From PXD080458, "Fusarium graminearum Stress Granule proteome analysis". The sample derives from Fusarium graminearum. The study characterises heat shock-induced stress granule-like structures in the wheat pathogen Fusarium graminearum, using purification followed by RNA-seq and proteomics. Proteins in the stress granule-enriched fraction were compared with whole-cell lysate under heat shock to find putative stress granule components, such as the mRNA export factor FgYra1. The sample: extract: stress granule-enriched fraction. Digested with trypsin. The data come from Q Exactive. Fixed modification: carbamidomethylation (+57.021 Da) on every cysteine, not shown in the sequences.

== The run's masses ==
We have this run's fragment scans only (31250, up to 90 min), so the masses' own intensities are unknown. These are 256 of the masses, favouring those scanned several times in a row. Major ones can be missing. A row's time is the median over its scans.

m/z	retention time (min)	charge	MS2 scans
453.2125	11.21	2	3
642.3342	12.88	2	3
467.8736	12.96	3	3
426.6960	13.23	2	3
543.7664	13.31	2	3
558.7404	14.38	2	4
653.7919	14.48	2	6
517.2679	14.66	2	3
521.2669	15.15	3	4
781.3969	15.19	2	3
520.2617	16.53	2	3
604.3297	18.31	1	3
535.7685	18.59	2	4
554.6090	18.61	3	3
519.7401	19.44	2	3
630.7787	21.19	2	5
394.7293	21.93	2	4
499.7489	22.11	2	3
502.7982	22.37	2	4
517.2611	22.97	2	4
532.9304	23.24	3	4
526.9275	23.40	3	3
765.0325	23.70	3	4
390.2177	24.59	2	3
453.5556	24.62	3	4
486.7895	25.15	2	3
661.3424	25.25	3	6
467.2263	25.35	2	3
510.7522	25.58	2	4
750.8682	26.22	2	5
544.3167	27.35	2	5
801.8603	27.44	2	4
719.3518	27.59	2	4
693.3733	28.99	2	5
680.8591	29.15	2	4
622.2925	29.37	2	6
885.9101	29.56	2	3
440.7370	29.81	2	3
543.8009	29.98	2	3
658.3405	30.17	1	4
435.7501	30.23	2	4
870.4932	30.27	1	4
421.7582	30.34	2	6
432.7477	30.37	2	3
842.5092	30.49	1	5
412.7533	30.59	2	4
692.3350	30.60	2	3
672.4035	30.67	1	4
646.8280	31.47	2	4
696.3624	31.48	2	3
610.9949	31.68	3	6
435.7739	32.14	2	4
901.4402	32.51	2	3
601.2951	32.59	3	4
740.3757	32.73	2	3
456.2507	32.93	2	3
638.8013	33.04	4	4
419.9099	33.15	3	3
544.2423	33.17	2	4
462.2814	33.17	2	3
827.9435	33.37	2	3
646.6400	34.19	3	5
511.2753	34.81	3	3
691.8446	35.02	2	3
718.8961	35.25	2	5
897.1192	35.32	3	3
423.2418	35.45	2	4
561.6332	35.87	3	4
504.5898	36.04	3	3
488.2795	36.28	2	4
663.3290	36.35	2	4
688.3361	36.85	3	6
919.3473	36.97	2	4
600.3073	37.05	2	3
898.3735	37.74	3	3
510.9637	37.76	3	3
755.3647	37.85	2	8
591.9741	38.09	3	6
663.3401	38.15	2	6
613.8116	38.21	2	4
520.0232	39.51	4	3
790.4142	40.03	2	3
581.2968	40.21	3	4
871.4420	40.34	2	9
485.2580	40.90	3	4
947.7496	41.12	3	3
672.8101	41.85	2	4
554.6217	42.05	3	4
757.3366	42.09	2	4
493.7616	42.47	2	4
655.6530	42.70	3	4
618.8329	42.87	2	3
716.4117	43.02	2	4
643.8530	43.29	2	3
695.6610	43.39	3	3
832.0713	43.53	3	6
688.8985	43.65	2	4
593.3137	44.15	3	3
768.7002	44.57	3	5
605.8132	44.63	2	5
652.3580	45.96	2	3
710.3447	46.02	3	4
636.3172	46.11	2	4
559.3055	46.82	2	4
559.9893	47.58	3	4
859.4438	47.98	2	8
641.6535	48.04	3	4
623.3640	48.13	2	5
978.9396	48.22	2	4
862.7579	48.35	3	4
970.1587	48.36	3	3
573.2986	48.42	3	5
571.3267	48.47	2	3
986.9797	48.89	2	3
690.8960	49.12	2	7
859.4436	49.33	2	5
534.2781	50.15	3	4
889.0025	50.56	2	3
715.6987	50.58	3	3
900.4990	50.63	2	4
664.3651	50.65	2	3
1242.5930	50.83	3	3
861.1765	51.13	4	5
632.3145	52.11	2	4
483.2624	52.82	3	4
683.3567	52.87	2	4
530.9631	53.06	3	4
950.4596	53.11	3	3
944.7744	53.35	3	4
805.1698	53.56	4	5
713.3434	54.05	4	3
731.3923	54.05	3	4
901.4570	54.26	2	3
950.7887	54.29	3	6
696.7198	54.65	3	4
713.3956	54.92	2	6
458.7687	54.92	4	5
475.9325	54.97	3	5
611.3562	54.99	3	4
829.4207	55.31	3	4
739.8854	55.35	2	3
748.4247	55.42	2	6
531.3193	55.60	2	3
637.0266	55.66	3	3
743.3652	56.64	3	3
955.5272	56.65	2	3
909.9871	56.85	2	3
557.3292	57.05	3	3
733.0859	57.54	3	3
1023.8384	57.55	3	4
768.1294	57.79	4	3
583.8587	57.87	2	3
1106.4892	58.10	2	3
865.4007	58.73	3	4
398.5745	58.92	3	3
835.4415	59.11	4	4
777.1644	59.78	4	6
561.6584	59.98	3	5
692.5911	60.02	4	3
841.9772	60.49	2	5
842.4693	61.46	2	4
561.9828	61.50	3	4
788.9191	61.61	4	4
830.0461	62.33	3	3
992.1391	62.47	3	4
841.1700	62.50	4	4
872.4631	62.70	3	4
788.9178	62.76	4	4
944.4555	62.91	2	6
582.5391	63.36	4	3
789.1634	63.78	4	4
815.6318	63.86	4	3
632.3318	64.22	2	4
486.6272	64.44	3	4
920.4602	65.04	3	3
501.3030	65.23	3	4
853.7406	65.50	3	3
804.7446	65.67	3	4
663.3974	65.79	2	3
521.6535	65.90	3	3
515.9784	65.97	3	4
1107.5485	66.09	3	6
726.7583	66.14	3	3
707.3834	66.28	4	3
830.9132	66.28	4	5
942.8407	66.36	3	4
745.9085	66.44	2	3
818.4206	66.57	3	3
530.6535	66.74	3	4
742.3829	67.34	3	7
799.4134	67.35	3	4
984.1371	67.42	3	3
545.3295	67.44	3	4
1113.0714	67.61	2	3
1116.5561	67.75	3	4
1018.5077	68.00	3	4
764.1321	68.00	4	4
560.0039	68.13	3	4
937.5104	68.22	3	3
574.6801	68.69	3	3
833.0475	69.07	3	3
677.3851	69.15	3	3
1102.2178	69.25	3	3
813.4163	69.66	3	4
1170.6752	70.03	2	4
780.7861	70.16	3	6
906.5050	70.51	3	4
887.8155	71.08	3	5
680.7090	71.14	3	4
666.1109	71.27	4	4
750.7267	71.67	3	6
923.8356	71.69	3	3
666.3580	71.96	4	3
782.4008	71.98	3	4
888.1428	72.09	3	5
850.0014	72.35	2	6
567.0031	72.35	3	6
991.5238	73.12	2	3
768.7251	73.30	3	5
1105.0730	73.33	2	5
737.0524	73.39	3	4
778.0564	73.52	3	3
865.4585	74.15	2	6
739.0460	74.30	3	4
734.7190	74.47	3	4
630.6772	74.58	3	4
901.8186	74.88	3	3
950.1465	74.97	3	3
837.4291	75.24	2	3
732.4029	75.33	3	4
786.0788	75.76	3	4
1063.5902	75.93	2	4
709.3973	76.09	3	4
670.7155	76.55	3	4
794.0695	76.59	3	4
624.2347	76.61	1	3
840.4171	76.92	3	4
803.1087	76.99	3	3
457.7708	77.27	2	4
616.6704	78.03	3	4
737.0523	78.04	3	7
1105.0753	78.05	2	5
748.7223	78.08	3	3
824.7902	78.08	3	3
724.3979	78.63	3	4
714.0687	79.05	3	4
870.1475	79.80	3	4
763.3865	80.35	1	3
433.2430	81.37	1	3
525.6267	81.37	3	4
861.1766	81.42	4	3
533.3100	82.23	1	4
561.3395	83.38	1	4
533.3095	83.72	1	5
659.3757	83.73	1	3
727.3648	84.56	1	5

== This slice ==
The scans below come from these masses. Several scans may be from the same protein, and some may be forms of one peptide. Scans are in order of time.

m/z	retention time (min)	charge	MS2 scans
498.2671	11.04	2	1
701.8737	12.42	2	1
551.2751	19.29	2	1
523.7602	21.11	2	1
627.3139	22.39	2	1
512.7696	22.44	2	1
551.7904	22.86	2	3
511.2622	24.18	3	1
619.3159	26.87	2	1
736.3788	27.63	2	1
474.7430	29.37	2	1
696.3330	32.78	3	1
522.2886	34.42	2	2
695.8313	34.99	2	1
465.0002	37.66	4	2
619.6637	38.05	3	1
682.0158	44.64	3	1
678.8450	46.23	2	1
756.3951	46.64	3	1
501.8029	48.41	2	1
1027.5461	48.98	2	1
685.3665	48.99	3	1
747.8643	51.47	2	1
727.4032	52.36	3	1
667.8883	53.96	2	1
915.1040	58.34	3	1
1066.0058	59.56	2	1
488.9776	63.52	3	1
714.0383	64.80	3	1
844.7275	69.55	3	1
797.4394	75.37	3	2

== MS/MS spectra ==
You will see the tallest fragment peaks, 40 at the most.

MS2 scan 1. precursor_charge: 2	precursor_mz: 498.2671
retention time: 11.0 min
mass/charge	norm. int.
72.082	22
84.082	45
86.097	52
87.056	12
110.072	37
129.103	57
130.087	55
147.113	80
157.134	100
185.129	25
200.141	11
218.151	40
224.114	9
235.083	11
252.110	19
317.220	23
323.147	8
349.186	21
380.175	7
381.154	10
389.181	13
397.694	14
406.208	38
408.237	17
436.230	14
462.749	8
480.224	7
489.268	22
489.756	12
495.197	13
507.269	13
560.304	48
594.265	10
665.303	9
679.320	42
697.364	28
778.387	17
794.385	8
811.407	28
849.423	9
Peaks accounted for: [(72.082, "V immonium"), (84.082, "K-NH3 immonium"), (86.097, "L/I immonium"), (87.056, "N immonium"), (110.072, "H immonium"), (129.103, "y1-H2O"), (130.087, "y1-NH3"), (147.113, "y1"), (157.134, "a2"), (185.129, "b2"), (200.141, "y2-H2O"), (218.151, "y2"), (224.114, "int(NH-CO)"), (252.110, "int(NH)"), (317.220, "y3"), (323.147, "int(NHA)"), (349.186, "y7^2"), (381.154, "int(HAGD)"), (397.694, "y8-NH3^2"), (406.208, "y8^2"), (408.237, "a4"), (436.230, "b4"), (462.749, "y9^2"), (489.268, "y5"), (489.756, "p-NH3^2"), (507.269, "b5"), (560.304, "y6"), (679.320, "b7"), (697.364, "y7"), (778.387, "b8"), (794.385, "y8-NH3"), (811.407, "y8"), (849.423, "b9")]
Proposed peptides:
#1 AINHAGDVAK, 0.99
Protein: Uncharacterized protein (FUG_LOCUS220943, A0A2H3FG44, Gibberella zeae)

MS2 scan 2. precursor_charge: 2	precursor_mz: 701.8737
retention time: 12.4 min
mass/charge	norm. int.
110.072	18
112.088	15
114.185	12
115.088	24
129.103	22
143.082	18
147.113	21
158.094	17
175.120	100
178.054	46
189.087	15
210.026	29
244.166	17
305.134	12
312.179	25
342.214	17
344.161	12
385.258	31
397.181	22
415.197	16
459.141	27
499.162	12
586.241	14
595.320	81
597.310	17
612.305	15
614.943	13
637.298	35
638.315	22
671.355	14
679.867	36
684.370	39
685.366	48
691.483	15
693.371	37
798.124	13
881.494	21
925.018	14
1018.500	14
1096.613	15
Peaks accounted for: nothing assigned
Proposed peptides: no reliable match

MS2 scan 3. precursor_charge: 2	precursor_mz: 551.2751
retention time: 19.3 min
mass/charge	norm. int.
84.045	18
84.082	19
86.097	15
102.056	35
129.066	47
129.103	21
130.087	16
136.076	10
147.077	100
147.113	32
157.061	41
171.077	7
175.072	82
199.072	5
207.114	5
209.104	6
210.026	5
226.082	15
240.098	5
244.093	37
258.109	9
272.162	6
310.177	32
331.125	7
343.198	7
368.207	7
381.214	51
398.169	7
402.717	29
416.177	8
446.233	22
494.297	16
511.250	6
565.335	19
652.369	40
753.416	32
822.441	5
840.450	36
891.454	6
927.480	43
Peaks accounted for: nothing assigned
Proposed peptides: no reliable match

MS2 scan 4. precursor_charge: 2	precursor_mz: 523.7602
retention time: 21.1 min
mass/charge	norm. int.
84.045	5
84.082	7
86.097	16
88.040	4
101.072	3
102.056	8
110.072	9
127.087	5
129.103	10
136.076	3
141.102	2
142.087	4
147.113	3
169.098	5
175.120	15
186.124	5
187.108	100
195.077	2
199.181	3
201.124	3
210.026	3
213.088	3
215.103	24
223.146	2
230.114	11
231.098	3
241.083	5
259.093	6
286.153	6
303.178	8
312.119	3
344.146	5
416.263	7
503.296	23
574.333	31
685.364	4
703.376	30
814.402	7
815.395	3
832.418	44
Peaks accounted for: [(84.045, "E-H2O immonium"), (86.097, "L/I immonium"), (88.040, "a1"), (101.072, "Q immonium"), (102.056, "E immonium"), (175.120, "y1"), (187.108, "a2"), (201.124, "int(SL)"), (215.103, "b2"), (231.098, "int(EE-CO)"), (241.083, "int(EE-H2O)"), (259.093, "int(EE)"), (286.153, "y2-NH3"), (303.178, "y2"), (344.146, "b3"), (416.263, "y3"), (503.296, "y4"), (574.333, "y5"), (685.364, "y6-H2O"), (703.376, "y6"), (814.402, "y7-H2O"), (815.395, "y7-NH3"), (832.418, "y7")]
Proposed peptides:
#1 DVEEASLQR, 0.99
Protein: Uncharacterized protein (FUG_LOCUS257761, A0A2H3GA79, Gibberella zeae)

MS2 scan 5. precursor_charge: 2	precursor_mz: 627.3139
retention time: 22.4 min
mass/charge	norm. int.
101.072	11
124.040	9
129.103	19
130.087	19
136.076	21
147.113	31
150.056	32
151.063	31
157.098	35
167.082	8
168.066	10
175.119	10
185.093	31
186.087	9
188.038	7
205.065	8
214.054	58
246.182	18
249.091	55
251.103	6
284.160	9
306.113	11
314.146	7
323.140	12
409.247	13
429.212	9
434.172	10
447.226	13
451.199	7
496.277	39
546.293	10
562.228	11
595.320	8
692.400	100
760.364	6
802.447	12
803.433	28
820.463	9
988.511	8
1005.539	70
Peaks accounted for: [(101.072, "Q immonium"), (129.103, "y1-H2O"), (130.087, "y1-NH3"), (136.076, "Y immonium"), (147.113, "y1"), (185.093, "b2-CH4SO"), (186.087, "int(GQ)"), (205.065, "int(M(+15.99)G)"), (246.182, "y2"), (249.091, "b2"), (251.103, "int(SY)"), (284.160, "int(PVS)"), (306.113, "b3"), (314.146, "int(GQQ)"), (409.247, "y3"), (434.172, "b4"), (447.226, "int(PVSY)"), (496.277, "y4"), (546.293, "int(PVSYV)"), (562.228, "b5"), (595.320, "p-CH4SO^2"), (692.400, "y6"), (802.447, "y7-H2O"), (803.433, "y7-NH3"), (820.463, "y7"), (988.511, "y9-NH3"), (1005.539, "y9")]
Proposed peptides:
#1 TM(+15.99)GQQPVSYVK, 0.99
Protein: Uncharacterized protein (FUG_LOCUS220943, A0A2H3FG44, Gibberella zeae)

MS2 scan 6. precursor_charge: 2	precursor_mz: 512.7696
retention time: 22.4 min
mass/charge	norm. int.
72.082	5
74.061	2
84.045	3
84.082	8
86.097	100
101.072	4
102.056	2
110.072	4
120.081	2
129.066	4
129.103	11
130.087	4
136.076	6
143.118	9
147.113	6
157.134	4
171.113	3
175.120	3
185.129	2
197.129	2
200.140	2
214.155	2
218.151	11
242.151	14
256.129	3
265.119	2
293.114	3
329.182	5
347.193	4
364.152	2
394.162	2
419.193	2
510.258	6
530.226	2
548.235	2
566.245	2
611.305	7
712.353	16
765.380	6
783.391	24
Peaks accounted for: [(74.061, "T immonium"), (84.045, "E-H2O immonium"), (84.082, "K-NH3 immonium"), (86.097, "L/I immonium"), (101.072, "a2"), (102.056, "E immonium"), (129.066, "b2"), (129.103, "y1-H2O"), (130.087, "y1-NH3"), (136.076, "Y immonium"), (143.118, "int(GI-CO)"), (147.113, "y1"), (157.134, "int(IA-CO)"), (171.113, "int(GI)"), (185.129, "int(IA)"), (200.140, "y2-H2O"), (214.155, "a3"), (218.151, "y2"), (242.151, "b3"), (265.119, "int(TY)"), (293.114, "int(YE)"), (329.182, "y3-H2O"), (347.193, "y3"), (364.152, "int(YEA)"), (394.162, "int(TYE)"), (510.258, "y4"), (611.305, "y5"), (712.353, "y6"), (765.380, "y7-H2O"), (783.391, "y7")]
Proposed peptides:
#1 AGIATTYEAK, 0.99
Protein: Probable endonuclease LCL3 (FUG_LOCUS244924, A0A679NAC9, Gibberella zeae)

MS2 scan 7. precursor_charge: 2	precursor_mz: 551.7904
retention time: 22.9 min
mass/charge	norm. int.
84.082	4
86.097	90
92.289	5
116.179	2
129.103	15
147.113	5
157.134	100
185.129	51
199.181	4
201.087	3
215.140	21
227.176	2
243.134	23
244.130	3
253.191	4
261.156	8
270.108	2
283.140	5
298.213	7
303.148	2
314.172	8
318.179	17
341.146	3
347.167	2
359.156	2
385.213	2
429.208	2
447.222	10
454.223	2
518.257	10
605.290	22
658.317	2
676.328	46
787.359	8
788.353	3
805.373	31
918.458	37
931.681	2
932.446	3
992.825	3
Peaks accounted for: [(84.082, "K-NH3 immonium"), (86.097, "L/I immonium"), (129.103, "y1-H2O"), (147.113, "y1"), (157.134, "a2"), (185.129, "b2"), (199.181, "int(IL-CO)"), (201.087, "int(EA)"), (215.140, "int(LE-CO)"), (227.176, "int(IL)"), (243.134, "int(LE)"), (244.130, "y2-NH3"), (261.156, "y2"), (298.213, "b3"), (303.148, "y6^2"), (314.172, "int(LEA)"), (318.179, "y3"), (359.156, "int(EASA)"), (429.208, "y4-H2O"), (447.222, "y4"), (518.257, "y5"), (605.290, "y6"), (658.317, "y7-H2O"), (676.328, "y7"), (787.359, "y8-H2O"), (788.353, "y8-NH3"), (805.373, "y8"), (918.458, "y9")]
Proposed peptides:
#1 AILEASAEGNK, 0.99
Protein: Uncharacterized protein (FUG_LOCUS220943, A0A2H3FG44, Gibberella zeae)

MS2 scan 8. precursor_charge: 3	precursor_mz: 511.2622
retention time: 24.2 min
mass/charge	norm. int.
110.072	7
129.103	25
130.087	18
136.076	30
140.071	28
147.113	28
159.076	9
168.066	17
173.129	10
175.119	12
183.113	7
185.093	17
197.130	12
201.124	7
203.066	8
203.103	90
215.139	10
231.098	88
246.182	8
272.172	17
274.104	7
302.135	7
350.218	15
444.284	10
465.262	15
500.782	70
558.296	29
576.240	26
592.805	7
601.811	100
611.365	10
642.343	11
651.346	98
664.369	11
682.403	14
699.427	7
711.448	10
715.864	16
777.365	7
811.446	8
Peaks accounted for: [(159.076, "int(AS)"), (173.129, "int(SI-CO)"), (175.119, "y1"), (183.113, "int(SI-H2O)"), (201.124, "int(SI)"), (203.066, "int(SD)"), (203.103, "a2"), (231.098, "b2"), (272.172, "y2"), (274.104, "int(SDA)"), (302.135, "int(VSD)"), (350.218, "y6^2"), (465.262, "y8^2"), (500.782, "y9^2"), (558.296, "y10^2"), (592.805, "y11-H2O^2"), (601.811, "y11^2"), (611.365, "y5-NH3"), (642.343, "y12-H2O^2"), (651.346, "y12^2"), (682.403, "y6-NH3"), (699.427, "y6"), (715.864, "y13^2"), (811.446, "y7-NH3")]
Proposed peptides:
#1 TEVSDATEASIRPR, 0.99
Protein: GDP-mannose transporter (FUG_LOCUS477538, A0A4E9EIJ0, Gibberella zeae)

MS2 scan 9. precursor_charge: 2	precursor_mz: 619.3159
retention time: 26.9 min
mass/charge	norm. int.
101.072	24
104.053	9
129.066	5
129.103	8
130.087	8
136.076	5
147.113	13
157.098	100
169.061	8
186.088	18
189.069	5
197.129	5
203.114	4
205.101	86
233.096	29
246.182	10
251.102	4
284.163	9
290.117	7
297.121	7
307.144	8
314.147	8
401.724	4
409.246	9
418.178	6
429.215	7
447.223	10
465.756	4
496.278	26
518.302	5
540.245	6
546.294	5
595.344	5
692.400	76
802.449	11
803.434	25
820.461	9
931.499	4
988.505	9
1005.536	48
Compared with scan 5, the neutral mass is about 16.00 Da lighter. Recurring here: that scan's y1, y2, y3, y4, y6, y7 and y9. Shifted by that mass: that scan's b2 to 233.096, b3 to 290.117, b4 to 418.178.
Peaks accounted for: [(101.072, "Q immonium"), (104.053, "M immonium"), (129.103, "y1-H2O"), (130.087, "y1-NH3"), (136.076, "Y immonium"), (147.113, "y1"), (186.088, "int(GQ)"), (189.069, "int(MG)"), (197.129, "int(PV)"), (205.101, "a2"), (233.096, "b2"), (246.182, "y2"), (251.102, "int(SY)"), (284.163, "int(PVS)"), (290.117, "b3"), (314.147, "int(GQQ)"), (401.724, "y7-H2O^2"), (409.246, "y3"), (418.178, "b4"), (447.223, "int(PVSY)"), (465.756, "y8-H2O^2"), (496.278, "y4"), (546.294, "int(PVSYV)"), (595.344, "y5"), (692.400, "y6"), (802.449, "y7-H2O"), (803.434, "y7-NH3"), (820.461, "y7"), (931.499, "y8-NH3"), (988.505, "y9-NH3"), (1005.536, "y9")]
Proposed peptides:
#1 TMGQQPVSYVK, 0.99
Protein: Uncharacterized protein (FUG_LOCUS220943, A0A2H3FG44, Gibberella zeae)

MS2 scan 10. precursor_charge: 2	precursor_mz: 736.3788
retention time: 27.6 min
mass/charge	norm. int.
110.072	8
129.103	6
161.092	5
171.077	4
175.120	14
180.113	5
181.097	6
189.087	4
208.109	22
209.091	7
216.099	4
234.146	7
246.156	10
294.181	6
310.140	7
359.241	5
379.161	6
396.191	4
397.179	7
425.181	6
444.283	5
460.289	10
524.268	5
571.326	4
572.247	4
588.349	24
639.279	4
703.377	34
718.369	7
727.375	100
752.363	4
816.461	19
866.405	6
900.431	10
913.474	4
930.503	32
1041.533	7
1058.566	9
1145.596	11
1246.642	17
Peaks accounted for: [(161.092, "int(TS-CO)"), (171.077, "int(TS-H2O)"), (175.120, "y1"), (189.087, "int(TS)"), (208.109, "b2-H2O"), (209.091, "b2-NH3"), (216.099, "int(SQ)"), (246.156, "y2"), (310.140, "b3-NH3"), (359.241, "y3"), (396.191, "b4-H2O"), (460.289, "y4"), (571.326, "y5-NH3"), (588.349, "y5"), (639.279, "b6-NH3"), (703.377, "y6"), (727.375, "p-H2O^2"), (752.363, "b7-NH3"), (816.461, "y7"), (866.405, "b8-H2O"), (913.474, "y8-NH3"), (930.503, "y8"), (1041.533, "y9-NH3"), (1058.566, "y9"), (1145.596, "y10"), (1246.642, "y11")]
Proposed peptides:
#1 QPTSQNIDQTLAR, 0.99
Protein: Dol-P-Man:Man(5)GlcNAc(2)-PP-Dol alpha-1,3-mannosyltransferase (FUG_LOCUS511723, A0A4U9EPW9, Gibberella zeae)

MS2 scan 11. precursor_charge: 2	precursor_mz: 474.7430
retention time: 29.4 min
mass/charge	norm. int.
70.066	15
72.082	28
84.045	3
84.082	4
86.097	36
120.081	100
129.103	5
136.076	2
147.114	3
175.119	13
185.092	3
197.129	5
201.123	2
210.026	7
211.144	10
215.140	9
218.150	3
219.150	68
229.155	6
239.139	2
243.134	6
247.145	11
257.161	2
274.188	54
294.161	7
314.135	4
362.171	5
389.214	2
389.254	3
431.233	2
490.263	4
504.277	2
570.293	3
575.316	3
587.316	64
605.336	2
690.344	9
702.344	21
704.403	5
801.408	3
Peaks accounted for: [(70.066, "P immonium"), (72.082, "V immonium"), (120.081, "F immonium"), (175.119, "y1"), (219.150, "a2"), (247.145, "b2"), (257.161, "y2-NH3"), (274.188, "y2"), (294.161, "y5^2"), (314.135, "int(DPT)"), (362.171, "b3"), (389.214, "y3"), (490.263, "y4"), (570.293, "y5-NH3"), (587.316, "y5"), (702.344, "y6"), (801.408, "y7")]
Proposed peptides:
#1 FVDPTDVR, 0.99
Protein: Allantoin catabolism protein (FUG_LOCUS202889, A0A2H3GH86, Gibberella zeae)

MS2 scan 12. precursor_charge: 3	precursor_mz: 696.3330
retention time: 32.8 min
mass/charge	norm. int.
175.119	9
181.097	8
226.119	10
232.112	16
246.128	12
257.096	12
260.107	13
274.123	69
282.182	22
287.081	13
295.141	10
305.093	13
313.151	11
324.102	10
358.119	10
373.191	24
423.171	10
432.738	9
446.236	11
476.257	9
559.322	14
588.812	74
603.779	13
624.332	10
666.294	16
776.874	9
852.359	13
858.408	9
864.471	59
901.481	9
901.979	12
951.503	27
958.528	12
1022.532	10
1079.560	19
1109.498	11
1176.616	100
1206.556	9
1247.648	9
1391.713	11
Peaks accounted for: [(175.119, "y1"), (226.119, "int(APG)"), (232.112, "int(CV-CO)"), (246.128, "a2"), (260.107, "int(CV)"), (274.123, "b2"), (287.081, "int(CGS-H2O)"), (305.093, "int(CGS)"), (313.151, "int(GSAP)"), (324.102, "int(YC)"), (373.191, "b3"), (423.171, "int(CVY)"), (432.738, "y8^2"), (446.236, "y4"), (476.257, "y9^2"), (559.322, "y5"), (588.812, "y12^2"), (624.332, "y13^2"), (864.471, "y8"), (951.503, "y9"), (1022.532, "y10"), (1079.560, "y11"), (1176.616, "y12"), (1247.648, "y13"), (1391.713, "y15")]
Proposed peptides:
#1 ICVYCGSAPGASPAHIEAAR, 0.99
Protein: Lysine decarboxylase-like protein (FUG_LOCUS337036, A0A2H3HDS8, Gibberella zeae)

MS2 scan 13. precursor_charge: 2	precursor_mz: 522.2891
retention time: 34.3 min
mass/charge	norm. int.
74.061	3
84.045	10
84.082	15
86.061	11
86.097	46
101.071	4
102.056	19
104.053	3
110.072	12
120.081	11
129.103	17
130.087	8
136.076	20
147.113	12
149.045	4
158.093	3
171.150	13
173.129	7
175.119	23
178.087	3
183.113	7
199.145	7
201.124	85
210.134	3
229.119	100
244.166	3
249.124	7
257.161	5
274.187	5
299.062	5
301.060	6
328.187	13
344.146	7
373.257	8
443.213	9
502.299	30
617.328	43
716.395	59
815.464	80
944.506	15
Peaks accounted for: [(84.045, "E-H2O immonium"), (102.056, "E immonium"), (158.093, "y1-NH3"), (171.150, "int(VV-CO)"), (175.119, "y1"), (199.145, "int(VV)"), (201.124, "a2"), (229.119, "b2"), (257.161, "y2-NH3"), (274.187, "y2"), (328.187, "b3"), (344.146, "int(VDE)"), (373.257, "y3"), (443.213, "int(EVVD)"), (502.299, "y4"), (617.328, "y5"), (716.395, "y6"), (815.464, "y7"), (944.506, "y8")]
Proposed peptides:
#1 VEVVDEVVR, 0.99
Protein: Cns1/TTC4 wheel domain-containing protein (FUG_LOCUS350193, A0A4U9EFT3, Gibberella zeae)

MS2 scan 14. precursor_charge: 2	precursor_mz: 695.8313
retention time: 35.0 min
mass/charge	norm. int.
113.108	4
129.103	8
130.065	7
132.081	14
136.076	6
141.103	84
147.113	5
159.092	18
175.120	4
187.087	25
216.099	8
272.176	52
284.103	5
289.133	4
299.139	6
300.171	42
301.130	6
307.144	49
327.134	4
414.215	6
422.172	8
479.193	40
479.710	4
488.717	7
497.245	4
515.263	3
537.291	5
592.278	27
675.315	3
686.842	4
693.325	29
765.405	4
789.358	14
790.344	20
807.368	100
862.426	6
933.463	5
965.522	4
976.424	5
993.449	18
Peaks accounted for: nothing assigned
Proposed peptides: none found

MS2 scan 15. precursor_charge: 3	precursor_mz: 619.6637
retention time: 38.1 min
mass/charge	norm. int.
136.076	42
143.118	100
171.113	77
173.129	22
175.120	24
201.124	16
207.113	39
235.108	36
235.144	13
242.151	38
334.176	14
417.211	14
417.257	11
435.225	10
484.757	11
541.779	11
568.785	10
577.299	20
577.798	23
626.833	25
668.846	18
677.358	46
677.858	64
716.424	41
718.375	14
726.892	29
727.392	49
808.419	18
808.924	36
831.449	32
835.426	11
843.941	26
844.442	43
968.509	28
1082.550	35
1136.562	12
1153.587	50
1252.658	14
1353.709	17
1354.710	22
Peaks accounted for: [(136.076, "Y immonium"), (143.118, "a2"), (171.113, "b2"), (173.129, "int(VT-CO)"), (175.120, "y1"), (201.124, "int(VT)"), (207.113, "int(AY-CO)"), (235.108, "int(AY)"), (242.151, "b3"), (334.176, "int(VAY)"), (417.257, "y3"), (435.225, "int(AYVT)"), (484.757, "y7^2"), (541.779, "y8^2"), (568.785, "y9-NH3^2"), (577.299, "y9^2"), (577.798, "y9^2 iso1"), (626.833, "y10^2"), (668.846, "y11-NH3^2"), (677.358, "y11^2"), (677.858, "y11^2 iso1"), (716.424, "y5"), (718.375, "y12-NH3^2"), (726.892, "y12^2"), (727.392, "y12^2 iso1"), (808.419, "y13^2"), (808.924, "y13^2 iso1"), (831.449, "y6"), (835.426, "y14-NH3^2"), (843.941, "y14^2"), (844.442, "y14^2 iso1"), (968.509, "y7"), (1082.550, "y8"), (1136.562, "y9-NH3"), (1153.587, "y9"), (1252.658, "y10"), (1353.709, "y11"), (1354.710, "y11 iso1")]
Proposed peptides:
#1 AVAYVTVANHDWLNKR, 0.99
Protein: Uncharacterized protein (FUG_LOCUS220943, A0A2H3FG44, Gibberella zeae)

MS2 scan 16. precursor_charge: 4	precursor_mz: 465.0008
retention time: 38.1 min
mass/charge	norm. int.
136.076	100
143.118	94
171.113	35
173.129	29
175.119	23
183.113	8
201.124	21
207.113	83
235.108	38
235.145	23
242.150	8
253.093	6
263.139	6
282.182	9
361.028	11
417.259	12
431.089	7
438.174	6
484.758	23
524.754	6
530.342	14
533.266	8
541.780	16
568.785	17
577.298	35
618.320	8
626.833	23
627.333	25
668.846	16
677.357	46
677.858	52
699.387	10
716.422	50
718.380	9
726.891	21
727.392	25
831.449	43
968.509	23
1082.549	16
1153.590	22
Same neutral mass as scan 15, at another charge and at about the same time. The peaks in common include scan 15's y7^2, y8, y8^2, y9, y9^2, y10^2, y11^2 and y12^2.
Peaks accounted for: [(136.076, "Y immonium"), (143.118, "a2"), (171.113, "b2"), (173.129, "int(VT-CO)"), (175.119, "y1"), (183.113, "int(VT-H2O)"), (201.124, "int(VT)"), (207.113, "int(AY-CO)"), (235.108, "int(AY)"), (235.145, "int(YV-CO)"), (242.150, "b3"), (253.093, "int(HD)"), (263.139, "int(YV)"), (417.259, "y3"), (438.174, "int(ANHD)"), (484.758, "y7^2"), (530.342, "y4"), (533.266, "y8-NH3^2"), (541.780, "y8^2"), (568.785, "y9-NH3^2"), (577.298, "y9^2"), (618.320, "y10-NH3^2"), (626.833, "y10^2"), (627.333, "y10^2 iso1"), (668.846, "y11-NH3^2"), (677.357, "y11^2"), (677.858, "y11^2 iso1"), (716.422, "y5"), (718.380, "y12-NH3^2"), (726.891, "y12^2"), (727.392, "y12^2 iso1"), (831.449, "y6"), (968.509, "y7"), (1082.549, "y8"), (1153.590, "y9")]
Proposed peptides:
#1 AVAYVTVANHDWLNKR, 0.99
Protein: Uncharacterized protein (FUG_LOCUS220943, A0A2H3FG44, Gibberella zeae)

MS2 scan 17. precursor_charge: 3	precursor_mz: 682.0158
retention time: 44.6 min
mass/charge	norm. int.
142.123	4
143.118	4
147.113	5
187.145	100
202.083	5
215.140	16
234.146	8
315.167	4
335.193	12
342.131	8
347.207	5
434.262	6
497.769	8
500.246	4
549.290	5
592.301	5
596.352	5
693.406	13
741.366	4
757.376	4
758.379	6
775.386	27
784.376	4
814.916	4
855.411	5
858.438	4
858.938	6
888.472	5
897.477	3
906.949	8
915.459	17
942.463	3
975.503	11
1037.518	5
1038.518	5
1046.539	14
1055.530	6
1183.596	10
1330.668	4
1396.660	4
Peaks accounted for: [(147.113, "y1"), (187.145, "a2"), (202.083, "int(NS)"), (215.140, "b2"), (234.146, "y2"), (315.167, "int(INS)"), (335.193, "y3"), (342.131, "int(PED)"), (434.262, "y4"), (549.290, "y5"), (592.301, "y11^2"), (757.376, "y7-H2O"), (758.379, "y14^2"), (775.386, "y7"), (814.916, "y15^2"), (858.438, "y16^2"), (858.938, "y16^2 iso1"), (888.472, "y8"), (906.949, "y17-NH3^2"), (915.459, "y17^2"), (975.503, "y9"), (1046.539, "y10"), (1183.596, "y11"), (1330.668, "y12")]
Proposed peptides:
#1 TINSLNAFHASLPEDVTSK, 0.99
Protein: Dol-P-Man:Man(5)GlcNAc(2)-PP-Dol alpha-1,3-mannosyltransferase (FUG_LOCUS511723, A0A4U9EPW9, Gibberella zeae)

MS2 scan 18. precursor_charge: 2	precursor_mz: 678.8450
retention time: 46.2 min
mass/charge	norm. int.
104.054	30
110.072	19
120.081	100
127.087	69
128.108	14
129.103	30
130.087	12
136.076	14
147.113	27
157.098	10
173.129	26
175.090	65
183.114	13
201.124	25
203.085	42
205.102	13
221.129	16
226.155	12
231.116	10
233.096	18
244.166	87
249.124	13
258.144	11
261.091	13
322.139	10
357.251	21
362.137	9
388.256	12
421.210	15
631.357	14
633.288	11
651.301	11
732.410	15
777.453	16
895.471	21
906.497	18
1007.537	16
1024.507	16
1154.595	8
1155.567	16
Peaks accounted for: [(104.054, "M immonium"), (120.081, "F immonium"), (129.103, "y1-H2O"), (130.087, "y1-NH3"), (136.076, "Y immonium"), (147.113, "y1"), (175.090, "a2"), (203.085, "b2"), (221.129, "int(FT-CO)"), (226.155, "y2-H2O"), (231.116, "int(FT-H2O)"), (244.166, "y2"), (249.124, "int(FT)"), (322.139, "int(SYA)"), (357.251, "y3"), (421.210, "int(SYAV)"), (777.453, "y7"), (906.497, "y8"), (1007.537, "y9")]
Proposed peptides:
#1 AMFTESYAVIPK, 0.99
Protein: Allantoin catabolism protein (FUG_LOCUS202889, A0A2H3GH86, Gibberella zeae)

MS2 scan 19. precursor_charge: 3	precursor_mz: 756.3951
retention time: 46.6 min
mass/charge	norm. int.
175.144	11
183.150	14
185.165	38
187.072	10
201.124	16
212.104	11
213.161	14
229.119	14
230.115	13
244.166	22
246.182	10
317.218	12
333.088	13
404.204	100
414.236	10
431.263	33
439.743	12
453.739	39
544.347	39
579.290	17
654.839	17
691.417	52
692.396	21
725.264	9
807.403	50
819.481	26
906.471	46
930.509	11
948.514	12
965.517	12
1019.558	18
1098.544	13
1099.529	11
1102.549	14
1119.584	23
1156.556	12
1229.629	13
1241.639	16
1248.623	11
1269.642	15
Peaks accounted for: nothing assigned
Proposed peptides: unidentified

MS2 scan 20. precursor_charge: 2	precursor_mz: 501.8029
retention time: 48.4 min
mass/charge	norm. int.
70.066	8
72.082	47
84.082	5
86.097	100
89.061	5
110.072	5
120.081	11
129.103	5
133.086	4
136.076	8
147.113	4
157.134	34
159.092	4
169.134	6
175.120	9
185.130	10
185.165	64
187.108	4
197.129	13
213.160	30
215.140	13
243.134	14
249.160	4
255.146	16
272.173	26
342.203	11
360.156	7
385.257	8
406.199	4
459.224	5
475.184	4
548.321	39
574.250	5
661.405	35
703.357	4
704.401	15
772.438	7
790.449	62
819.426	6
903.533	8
Peaks accounted for: [(70.066, "P immonium"), (72.082, "V immonium"), (86.097, "L/I immonium"), (136.076, "Y immonium"), (175.120, "y1"), (185.165, "a2"), (213.160, "b2"), (215.140, "int(LE-CO)"), (243.134, "int(LE)"), (255.146, "y2-NH3"), (272.173, "y2"), (342.203, "b3"), (385.257, "y3"), (406.199, "int(EIY)"), (548.321, "y4"), (661.405, "y5"), (772.438, "y6-H2O"), (790.449, "y6"), (903.533, "y7")]
Proposed peptides:
#1 VLEIYIPR, 0.99
Protein: Uncharacterized protein (MDCFG202_LOCUS389602, A0A9N8RIF6, Gibberella zeae)

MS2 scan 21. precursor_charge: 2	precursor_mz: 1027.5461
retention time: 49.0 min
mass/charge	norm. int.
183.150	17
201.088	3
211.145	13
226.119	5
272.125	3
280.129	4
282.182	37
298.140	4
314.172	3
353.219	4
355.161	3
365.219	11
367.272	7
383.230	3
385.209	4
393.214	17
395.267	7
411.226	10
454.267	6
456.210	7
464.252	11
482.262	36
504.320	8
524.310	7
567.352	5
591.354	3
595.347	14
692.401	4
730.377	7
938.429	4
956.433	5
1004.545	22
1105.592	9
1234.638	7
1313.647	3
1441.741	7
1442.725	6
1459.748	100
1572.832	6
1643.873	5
Peaks accounted for: [(183.150, "int(PI-CO)"), (201.088, "b2"), (211.145, "int(PI)"), (226.119, "int(PQ)"), (280.129, "b3-H2O"), (282.182, "int(API)"), (298.140, "b3"), (353.219, "int(APIA)"), (355.161, "int(PQE)"), (383.230, "a4"), (393.214, "b4-H2O"), (395.267, "int(PIAI)"), (411.226, "b4"), (454.267, "a5"), (456.210, "int(PQET)"), (464.252, "b5-H2O"), (482.262, "b5"), (504.320, "y4"), (567.352, "a6"), (591.354, "y5"), (595.347, "b6"), (692.401, "b7"), (730.377, "y13^2"), (1004.545, "y9"), (1105.592, "y10"), (1234.638, "b12"), (1441.741, "y13-H2O"), (1442.725, "y13-NH3"), (1459.748, "y13"), (1572.832, "y14"), (1643.873, "y15")]
Proposed peptides:
#1 EAPIAIPQETPSQTSPFLK, 0.99
Protein: Uncharacterized protein (FUG_LOCUS220943, A0A2H3FG44, Gibberella zeae)

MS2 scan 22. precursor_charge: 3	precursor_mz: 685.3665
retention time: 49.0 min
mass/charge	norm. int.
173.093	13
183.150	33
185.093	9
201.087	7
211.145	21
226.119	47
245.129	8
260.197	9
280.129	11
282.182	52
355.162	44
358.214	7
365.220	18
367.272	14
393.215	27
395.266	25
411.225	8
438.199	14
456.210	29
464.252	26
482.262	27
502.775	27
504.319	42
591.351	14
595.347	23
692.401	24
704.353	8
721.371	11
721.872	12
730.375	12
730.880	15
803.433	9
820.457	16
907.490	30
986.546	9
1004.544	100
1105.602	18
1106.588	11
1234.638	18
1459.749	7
Same neutral mass as scan 21, at another charge and at about the same time. The peaks in common include that scan's b6, b7, b12, y4, y5, y9, y13 and y13^2.
Peaks accounted for: [(173.093, "a2"), (183.150, "int(PI-CO)"), (185.093, "int(PS)"), (201.087, "b2"), (211.145, "int(PI)"), (226.119, "int(PQ)"), (245.129, "int(PF)"), (260.197, "y2"), (280.129, "b3-H2O"), (282.182, "int(API)"), (355.162, "int(PQE)"), (358.214, "int(PFL)"), (393.215, "b4-H2O"), (395.266, "int(PIAI)"), (411.225, "b4"), (456.210, "int(PQET)"), (464.252, "b5-H2O"), (482.262, "b5"), (502.775, "y9^2"), (504.319, "y4"), (591.351, "y5"), (595.347, "b6"), (692.401, "b7"), (721.371, "y13-H2O^2"), (721.872, "y13-H2O^2 iso1"), (730.375, "y13^2"), (730.880, "y13^2 iso1"), (803.433, "b8-NH3"), (820.457, "b8"), (907.490, "y8"), (1004.544, "y9"), (1234.638, "b12"), (1459.749, "y13")]
Proposed peptides:
#1 EAPIAIPQETPSQTSPFLK, 0.99
Protein: Uncharacterized protein (FUG_LOCUS220943, A0A2H3FG44, Gibberella zeae)

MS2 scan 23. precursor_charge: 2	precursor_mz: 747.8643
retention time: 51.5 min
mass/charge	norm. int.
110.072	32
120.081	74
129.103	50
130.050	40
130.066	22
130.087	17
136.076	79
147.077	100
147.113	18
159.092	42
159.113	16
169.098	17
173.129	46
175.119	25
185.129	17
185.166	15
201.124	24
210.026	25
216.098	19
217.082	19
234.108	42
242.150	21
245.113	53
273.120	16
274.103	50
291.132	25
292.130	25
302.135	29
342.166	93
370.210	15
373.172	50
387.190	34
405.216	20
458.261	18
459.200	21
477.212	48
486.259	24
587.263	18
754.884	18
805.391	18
Peaks accounted for: [(130.050, "y1-NH3"), (136.076, "Y immonium"), (147.077, "y1"), (159.092, "W immonium"), (159.113, "a2"), (169.098, "b2-H2O"), (185.129, "int(AI)"), (216.098, "y2-H2O"), (217.082, "y2-NH3"), (234.108, "y2"), (242.150, "int(QL)"), (273.120, "y3-H2O"), (274.103, "y3-NH3"), (291.132, "y3"), (292.130, "int(YQ)"), (302.135, "b3"), (370.210, "int(QLQ)"), (373.172, "b4"), (387.190, "int(SDAI)"), (405.216, "int(IYQ)"), (458.261, "a5"), (459.200, "y4-H2O"), (477.212, "y4"), (486.259, "b5"), (587.263, "y5-H2O")]
Proposed peptides:
#1 VSDAIYQLQWGSQ, 0.99
Protein: Lysine decarboxylase-like protein (FUG_LOCUS337036, A0A2H3HDS8, Gibberella zeae)

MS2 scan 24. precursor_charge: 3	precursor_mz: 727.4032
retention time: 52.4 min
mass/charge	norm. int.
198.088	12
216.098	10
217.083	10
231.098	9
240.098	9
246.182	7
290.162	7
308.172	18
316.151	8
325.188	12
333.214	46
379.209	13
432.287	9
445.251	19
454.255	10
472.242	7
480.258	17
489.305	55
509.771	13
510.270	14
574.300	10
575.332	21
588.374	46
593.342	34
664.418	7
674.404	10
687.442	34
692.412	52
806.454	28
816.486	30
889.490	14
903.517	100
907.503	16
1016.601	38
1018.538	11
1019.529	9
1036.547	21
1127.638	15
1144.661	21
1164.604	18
Peaks accounted for: [(198.088, "int(NT-H2O)"), (216.098, "int(NT)"), (217.083, "int(SE)"), (231.098, "int(TE)"), (246.182, "y2"), (290.162, "b3-H2O"), (308.172, "b3"), (316.151, "int(SEV)"), (333.214, "y3"), (379.209, "b4"), (432.287, "y4"), (445.251, "b9-H2O^2"), (454.255, "b9^2"), (472.242, "int(TEQL)"), (480.258, "b5"), (489.305, "y5"), (509.771, "b10-H2O^2"), (510.270, "b10-H2O^2 iso1"), (575.332, "b6-H2O"), (588.374, "y6"), (593.342, "b6"), (664.418, "a7"), (674.404, "b7-H2O"), (687.442, "y7"), (692.412, "b7"), (806.454, "b8"), (816.486, "y8"), (889.490, "b9-H2O"), (903.517, "y9"), (907.503, "b9"), (1016.601, "y10"), (1018.538, "b10-H2O"), (1019.529, "b10-NH3"), (1036.547, "b10"), (1127.638, "y11-NH3"), (1144.661, "y11"), (1164.604, "b11")]
Proposed peptides:
#1 GLHATLVNTEQLSEVVGVSVK, 0.99
Protein: Uncharacterized protein (FUG_LOCUS220943, A0A2H3FG44, Gibberella zeae)

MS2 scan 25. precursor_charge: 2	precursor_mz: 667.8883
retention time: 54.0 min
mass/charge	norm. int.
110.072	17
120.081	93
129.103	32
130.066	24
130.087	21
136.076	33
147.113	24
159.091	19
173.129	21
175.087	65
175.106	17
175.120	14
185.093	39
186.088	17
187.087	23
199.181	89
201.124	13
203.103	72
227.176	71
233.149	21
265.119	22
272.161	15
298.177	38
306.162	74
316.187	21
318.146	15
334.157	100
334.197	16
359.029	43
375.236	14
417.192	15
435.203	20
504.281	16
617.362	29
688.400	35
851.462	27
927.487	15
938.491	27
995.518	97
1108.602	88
Peaks accounted for: [(136.076, "Y immonium"), (175.120, "y1"), (199.181, "a2"), (227.176, "b2"), (375.236, "y3"), (504.281, "y4"), (617.362, "y5"), (688.400, "y6"), (851.462, "y7"), (938.491, "y8"), (995.518, "y9"), (1108.602, "y10")]
Proposed peptides:
#1 LLLGSYAIESIR, 0.99
Protein: GDP-mannose transporter (FUG_LOCUS477538, A0A4E9EIJ0, Gibberella zeae)

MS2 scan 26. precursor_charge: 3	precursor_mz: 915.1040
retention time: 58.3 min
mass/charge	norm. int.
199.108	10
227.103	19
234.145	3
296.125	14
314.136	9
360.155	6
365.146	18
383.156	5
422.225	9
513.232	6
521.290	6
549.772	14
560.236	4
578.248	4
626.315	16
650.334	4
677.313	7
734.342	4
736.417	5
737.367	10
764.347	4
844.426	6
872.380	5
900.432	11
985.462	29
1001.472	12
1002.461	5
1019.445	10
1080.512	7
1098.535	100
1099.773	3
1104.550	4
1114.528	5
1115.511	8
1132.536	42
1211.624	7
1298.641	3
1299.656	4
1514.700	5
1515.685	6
Peaks accounted for: [(199.108, "int(PT)"), (227.103, "int(PE)"), (234.145, "y2"), (296.125, "int(PES-H2O)"), (314.136, "int(PES)"), (360.155, "int(PFD)"), (422.225, "y4"), (513.232, "int(PTAEN)"), (521.290, "y5"), (549.772, "y10^2"), (578.248, "int(PTYSE)"), (626.315, "b6"), (650.334, "y6"), (677.313, "int(PTYSEV)"), (737.367, "y7"), (900.432, "y8"), (985.462, "b9"), (1001.472, "y9"), (1002.461, "y18-NH3^2"), (1080.512, "y10-H2O"), (1098.535, "y10"), (1114.528, "b10-H2O"), (1115.511, "b10-NH3"), (1132.536, "b10"), (1211.624, "y11"), (1298.641, "y12"), (1514.700, "y14"), (1515.685, "b14-NH3")]
Proposed peptides:
#1 IPTAENPFDFPESSLPTYSEVSTSK, 0.99
Protein: Uncharacterized protein (FUG_LOCUS220943, A0A2H3FG44, Gibberella zeae)

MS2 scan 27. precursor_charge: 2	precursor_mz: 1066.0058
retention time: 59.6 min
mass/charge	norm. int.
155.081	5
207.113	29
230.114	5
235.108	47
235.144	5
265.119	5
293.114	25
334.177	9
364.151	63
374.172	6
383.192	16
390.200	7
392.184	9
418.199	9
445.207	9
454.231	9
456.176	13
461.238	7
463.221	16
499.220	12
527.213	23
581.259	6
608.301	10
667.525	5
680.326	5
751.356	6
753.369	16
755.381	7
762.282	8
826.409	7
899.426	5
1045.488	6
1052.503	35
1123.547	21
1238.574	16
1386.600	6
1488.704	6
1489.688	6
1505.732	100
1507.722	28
Peaks accounted for: [(155.081, "int(PG)"), (207.113, "a2"), (235.108, "b2"), (265.119, "int(YE-CO)"), (293.114, "int(YE)"), (364.151, "b3"), (374.172, "int(EYV-H2O)"), (383.192, "int(PGLD)"), (390.200, "y3"), (392.184, "int(EYV)"), (445.207, "int(PEAF)"), (454.231, "int(PGLDA)"), (456.176, "int(YEY)"), (461.238, "y4"), (499.220, "a4"), (527.213, "b4"), (608.301, "y5"), (753.369, "y14^2"), (755.381, "y6"), (826.409, "y7"), (1052.503, "y9"), (1123.547, "y10"), (1238.574, "y11"), (1488.704, "y14-NH3"), (1505.732, "y14")]
Proposed peptides:
#1 AYEYVPGLDAPEAFFANEK, 0.99
Protein: Allantoin catabolism protein (FUG_LOCUS202889, A0A2H3GH86, Gibberella zeae)

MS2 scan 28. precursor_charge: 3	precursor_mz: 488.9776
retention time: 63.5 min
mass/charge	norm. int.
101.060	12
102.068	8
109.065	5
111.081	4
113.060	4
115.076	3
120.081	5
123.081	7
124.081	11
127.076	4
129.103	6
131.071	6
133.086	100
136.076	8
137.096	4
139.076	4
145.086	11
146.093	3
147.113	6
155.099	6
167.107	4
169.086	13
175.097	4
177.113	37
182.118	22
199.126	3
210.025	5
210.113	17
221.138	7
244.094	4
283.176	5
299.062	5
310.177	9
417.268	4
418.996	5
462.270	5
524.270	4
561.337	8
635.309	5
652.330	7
Peaks accounted for: nothing assigned
Proposed peptides: no confident match

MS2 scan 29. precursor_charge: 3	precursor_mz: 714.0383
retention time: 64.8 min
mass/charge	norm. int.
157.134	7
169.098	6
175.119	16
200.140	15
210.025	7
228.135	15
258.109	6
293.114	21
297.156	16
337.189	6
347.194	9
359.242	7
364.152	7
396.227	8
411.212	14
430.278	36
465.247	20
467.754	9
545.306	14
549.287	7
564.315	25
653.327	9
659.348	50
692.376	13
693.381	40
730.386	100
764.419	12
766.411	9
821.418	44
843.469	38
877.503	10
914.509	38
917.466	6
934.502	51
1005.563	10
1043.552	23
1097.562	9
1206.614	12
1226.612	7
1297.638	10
Peaks accounted for: [(169.098, "b2"), (175.119, "y1"), (200.140, "int(QV-CO)"), (228.135, "int(QV)"), (258.109, "int(QE)"), (293.114, "int(YE)"), (297.156, "int(PAQ)"), (337.189, "b4"), (359.242, "y3"), (364.152, "int(YEA)"), (396.227, "int(PAQV)"), (430.278, "y4"), (465.247, "b5"), (545.306, "y5"), (564.315, "b6"), (653.327, "int(PAQVQE)"), (659.348, "y6"), (692.376, "b7"), (730.386, "y7"), (821.418, "b8"), (843.469, "y8"), (914.509, "y9"), (917.466, "b9-NH3"), (934.502, "b9"), (1043.552, "y10"), (1097.562, "b10"), (1206.614, "y11"), (1226.612, "b11"), (1297.638, "b12")]
Proposed peptides:
#1 PAPAQVQELYEAIANDAAIR, 0.99
Protein: Dol-P-Man:Man(5)GlcNAc(2)-PP-Dol alpha-1,3-mannosyltransferase (FUG_LOCUS511723, A0A4U9EPW9, Gibberella zeae)

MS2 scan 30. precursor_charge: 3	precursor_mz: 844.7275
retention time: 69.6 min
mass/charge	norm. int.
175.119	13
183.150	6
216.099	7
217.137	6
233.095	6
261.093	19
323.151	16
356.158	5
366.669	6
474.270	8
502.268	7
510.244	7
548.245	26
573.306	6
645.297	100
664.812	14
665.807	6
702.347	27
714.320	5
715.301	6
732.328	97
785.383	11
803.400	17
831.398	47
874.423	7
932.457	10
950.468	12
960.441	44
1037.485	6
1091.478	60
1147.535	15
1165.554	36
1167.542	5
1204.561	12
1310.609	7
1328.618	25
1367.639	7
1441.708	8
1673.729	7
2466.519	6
Peaks accounted for: [(175.119, "y1"), (183.150, "a2"), (216.099, "int(SQ)"), (233.095, "int(ME-CO)"), (261.093, "int(ME)"), (323.151, "y7^2"), (356.158, "int(PGGGS)"), (366.669, "y8^2"), (474.270, "a5"), (502.268, "b5"), (548.245, "y6"), (573.306, "b6"), (645.297, "y7"), (702.347, "b7"), (714.320, "y8-H2O"), (715.301, "y8-NH3"), (732.328, "y8"), (785.383, "b8-H2O"), (803.400, "b8"), (831.398, "y9"), (932.457, "b9-H2O"), (950.468, "b9"), (960.441, "y10"), (1037.485, "b10"), (1091.478, "y11"), (1147.535, "b11-H2O"), (1165.554, "b11"), (1204.561, "y12"), (1310.609, "b12-H2O"), (1328.618, "b12"), (1367.639, "y13"), (1441.708, "b13")]
Proposed peptides:
#1 PLSGFAETFSQYIMEVSPGGGSDR, 0.99
Protein: Allantoin catabolism protein (FUG_LOCUS202889, A0A2H3GH86, Gibberella zeae)

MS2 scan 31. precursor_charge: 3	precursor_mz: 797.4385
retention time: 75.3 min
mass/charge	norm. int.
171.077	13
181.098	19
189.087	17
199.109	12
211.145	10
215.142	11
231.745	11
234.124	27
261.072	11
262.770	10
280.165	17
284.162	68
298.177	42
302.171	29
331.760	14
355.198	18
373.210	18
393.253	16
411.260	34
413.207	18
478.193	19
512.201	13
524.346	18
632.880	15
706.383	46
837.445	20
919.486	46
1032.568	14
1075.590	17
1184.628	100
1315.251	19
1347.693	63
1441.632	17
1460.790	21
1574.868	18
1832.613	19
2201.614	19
Peaks accounted for: [(171.077, "b2-H2O"), (181.098, "int(PT-H2O)"), (189.087, "b2"), (199.109, "int(PT)"), (211.145, "int(PL)"), (280.165, "int(PTV-H2O)"), (284.162, "b3-H2O"), (298.177, "int(PTV)"), (302.171, "b3"), (355.198, "b4-H2O"), (373.210, "b4"), (393.253, "y3"), (411.260, "int(PTVL)"), (524.346, "int(PTVLL)"), (837.445, "y7"), (1184.628, "y10"), (1347.693, "y11"), (1460.790, "y12")]
Proposed peptides:
#1 STLAFPTVLLYPLHLESDFVK, 0.90
Protein: Cns1/TTC4 wheel domain-containing protein (FUG_LOCUS350193, A0A4U9EFT3, Gibberella zeae)

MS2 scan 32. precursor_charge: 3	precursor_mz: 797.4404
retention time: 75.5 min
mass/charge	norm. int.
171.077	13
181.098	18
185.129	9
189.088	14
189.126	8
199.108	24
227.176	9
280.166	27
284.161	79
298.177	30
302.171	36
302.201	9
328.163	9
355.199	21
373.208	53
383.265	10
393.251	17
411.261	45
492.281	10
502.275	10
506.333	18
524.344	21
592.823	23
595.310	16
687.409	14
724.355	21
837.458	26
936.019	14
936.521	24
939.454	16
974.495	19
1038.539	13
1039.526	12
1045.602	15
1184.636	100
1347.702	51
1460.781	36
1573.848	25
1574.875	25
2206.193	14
The same precursor as scan 31 and at about the same time. Recurring here: scan 31's b2, b3, b4, y3, y10, y11 and y12.
Peaks accounted for: [(171.077, "b2-H2O"), (181.098, "int(PT-H2O)"), (185.129, "int(LA)"), (189.088, "b2"), (199.108, "int(PT)"), (227.176, "int(LL)"), (280.166, "int(PTV-H2O)"), (284.161, "b3-H2O"), (298.177, "int(PTV)"), (302.171, "b3"), (355.199, "b4-H2O"), (373.208, "b4"), (393.251, "y3"), (411.261, "int(PTVL)"), (502.275, "b5-H2O"), (524.344, "int(PTVLL)"), (592.823, "y10^2"), (595.310, "y5"), (687.409, "int(PTVLLY)"), (724.355, "y6"), (936.019, "y16^2"), (936.521, "y16^2 iso1"), (974.495, "y8"), (1184.636, "y10"), (1347.702, "y11"), (1460.781, "y12"), (1573.848, "y13")]
Proposed peptides:
#1 STLAFPTVLLYPLHLESDFVK, 0.99
Protein: Cns1/TTC4 wheel domain-containing protein (FUG_LOCUS350193, A0A4U9EFT3, Gibberella zeae)

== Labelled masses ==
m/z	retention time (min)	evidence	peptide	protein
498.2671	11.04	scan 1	AINHAGDVAK	Uncharacterized protein (A0A2H3FG44)
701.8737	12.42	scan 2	unknown	-
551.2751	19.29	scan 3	unknown	-
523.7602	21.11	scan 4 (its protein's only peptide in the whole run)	DVEEASLQR	Uncharacterized protein (A0A2H3GA79) (rests on one peptide)
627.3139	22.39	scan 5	TM(+15.99)GQQPVSYVK	Uncharacterized protein (A0A2H3FG44)
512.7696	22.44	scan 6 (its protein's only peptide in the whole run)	AGIATTYEAK	Probable endonuclease LCL3 (A0A679NAC9) (rests on one peptide)
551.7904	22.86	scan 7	AILEASAEGNK	Uncharacterized protein (A0A2H3FG44)
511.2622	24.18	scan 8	TEVSDATEASIRPR	GDP-mannose transporter (A0A4E9EIJ0)
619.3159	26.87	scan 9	TMGQQPVSYVK	Uncharacterized protein (A0A2H3FG44)
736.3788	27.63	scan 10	QPTSQNIDQTLAR	Dol-P-Man:Man(5)GlcNAc(2)-PP-Dol alpha-1,3-mannosyltransferase (A0A4U9EPW9)
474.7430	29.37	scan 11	FVDPTDVR	Allantoin catabolism protein (A0A2H3GH86)
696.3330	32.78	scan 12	ICVYCGSAPGASPAHIEAAR	Lysine decarboxylase-like protein (A0A2H3HDS8)
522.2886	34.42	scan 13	VEVVDEVVR	Cns1/TTC4 wheel domain-containing protein (A0A4U9EFT3)
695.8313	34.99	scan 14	unknown	-
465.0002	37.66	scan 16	AVAYVTVANHDWLNKR	Uncharacterized protein (A0A2H3FG44)
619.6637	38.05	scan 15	AVAYVTVANHDWLNKR	Uncharacterized protein (A0A2H3FG44)
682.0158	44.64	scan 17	TINSLNAFHASLPEDVTSK	Dol-P-Man:Man(5)GlcNAc(2)-PP-Dol alpha-1,3-mannosyltransferase (A0A4U9EPW9)
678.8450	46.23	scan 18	AMFTESYAVIPK	Allantoin catabolism protein (A0A2H3GH86)
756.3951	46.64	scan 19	unknown	-
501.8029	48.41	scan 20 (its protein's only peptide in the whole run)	VLEIYIPR	Uncharacterized protein (A0A9N8RIF6) (rests on one peptide)
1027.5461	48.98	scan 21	EAPIAIPQETPSQTSPFLK	Uncharacterized protein (A0A2H3FG44)
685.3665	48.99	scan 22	EAPIAIPQETPSQTSPFLK	Uncharacterized protein (A0A2H3FG44)
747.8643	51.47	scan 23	VSDAIYQLQWGSQ	Lysine decarboxylase-like protein (A0A2H3HDS8)
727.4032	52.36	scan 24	GLHATLVNTEQLSEVVGVSVK	Uncharacterized protein (A0A2H3FG44)
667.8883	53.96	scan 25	LLLGSYAIESIR	GDP-mannose transporter (A0A4E9EIJ0)
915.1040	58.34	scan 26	IPTAENPFDFPESSLPTYSEVSTSK	Uncharacterized protein (A0A2H3FG44)
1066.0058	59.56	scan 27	AYEYVPGLDAPEAFFANEK	Allantoin catabolism protein (A0A2H3GH86)
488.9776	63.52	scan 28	unknown	-
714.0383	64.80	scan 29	PAPAQVQELYEAIANDAAIR	Dol-P-Man:Man(5)GlcNAc(2)-PP-Dol alpha-1,3-mannosyltransferase (A0A4U9EPW9)
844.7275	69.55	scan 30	PLSGFAETFSQYIMEVSPGGGSDR	Allantoin catabolism protein (A0A2H3GH86)
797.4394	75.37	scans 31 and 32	STLAFPTVLLYPLHLESDFVK	Cns1/TTC4 wheel domain-containing protein (A0A4U9EFT3)

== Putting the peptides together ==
- Scans 1, 5, 7, 9, 15, 16, 21, 22, 24 and 26: 7 peptides of Uncharacterized protein (FUG_LOCUS220943, A0A2H3FG44, Gibberella zeae). These scans cover residues 41-84, 119-139 and 209-256 of its 300 residues.
- Scans 8 and 25: 2 peptides of GDP-mannose transporter (FUG_LOCUS477538, A0A4E9EIJ0, Gibberella zeae). These scans cover residues 5-18 and 290-301 of its 751 residues.
- Scans 10, 17 and 29: 3 peptides of Dol-P-Man:Man(5)GlcNAc(2)-PP-Dol alpha-1,3-mannosyltransferase (FUG_LOCUS511723, A0A4U9EPW9, Gibberella zeae). These scans cover residues 32-51, 113-131 and 139-151 of its 292 residues.
- Scans 11, 18, 27 and 30: 4 peptides of Allantoin catabolism protein (FUG_LOCUS202889, A0A2H3GH86, Gibberella zeae). These scans cover residues 28-39, 64-87, 148-166 and 185-192 of its 278 residues.
- Scans 12 and 23: 2 peptides of Lysine decarboxylase-like protein (FUG_LOCUS337036, A0A2H3HDS8, Gibberella zeae). These scans cover residues 28-47 and 228-240 of its 240 residues.
- Scans 13, 31 and 32: 2 peptides of Cns1/TTC4 wheel domain-containing protein (FUG_LOCUS350193, A0A4U9EFT3, Gibberella zeae). These scans cover residues 297-317 and 377-385 of its 413 residues.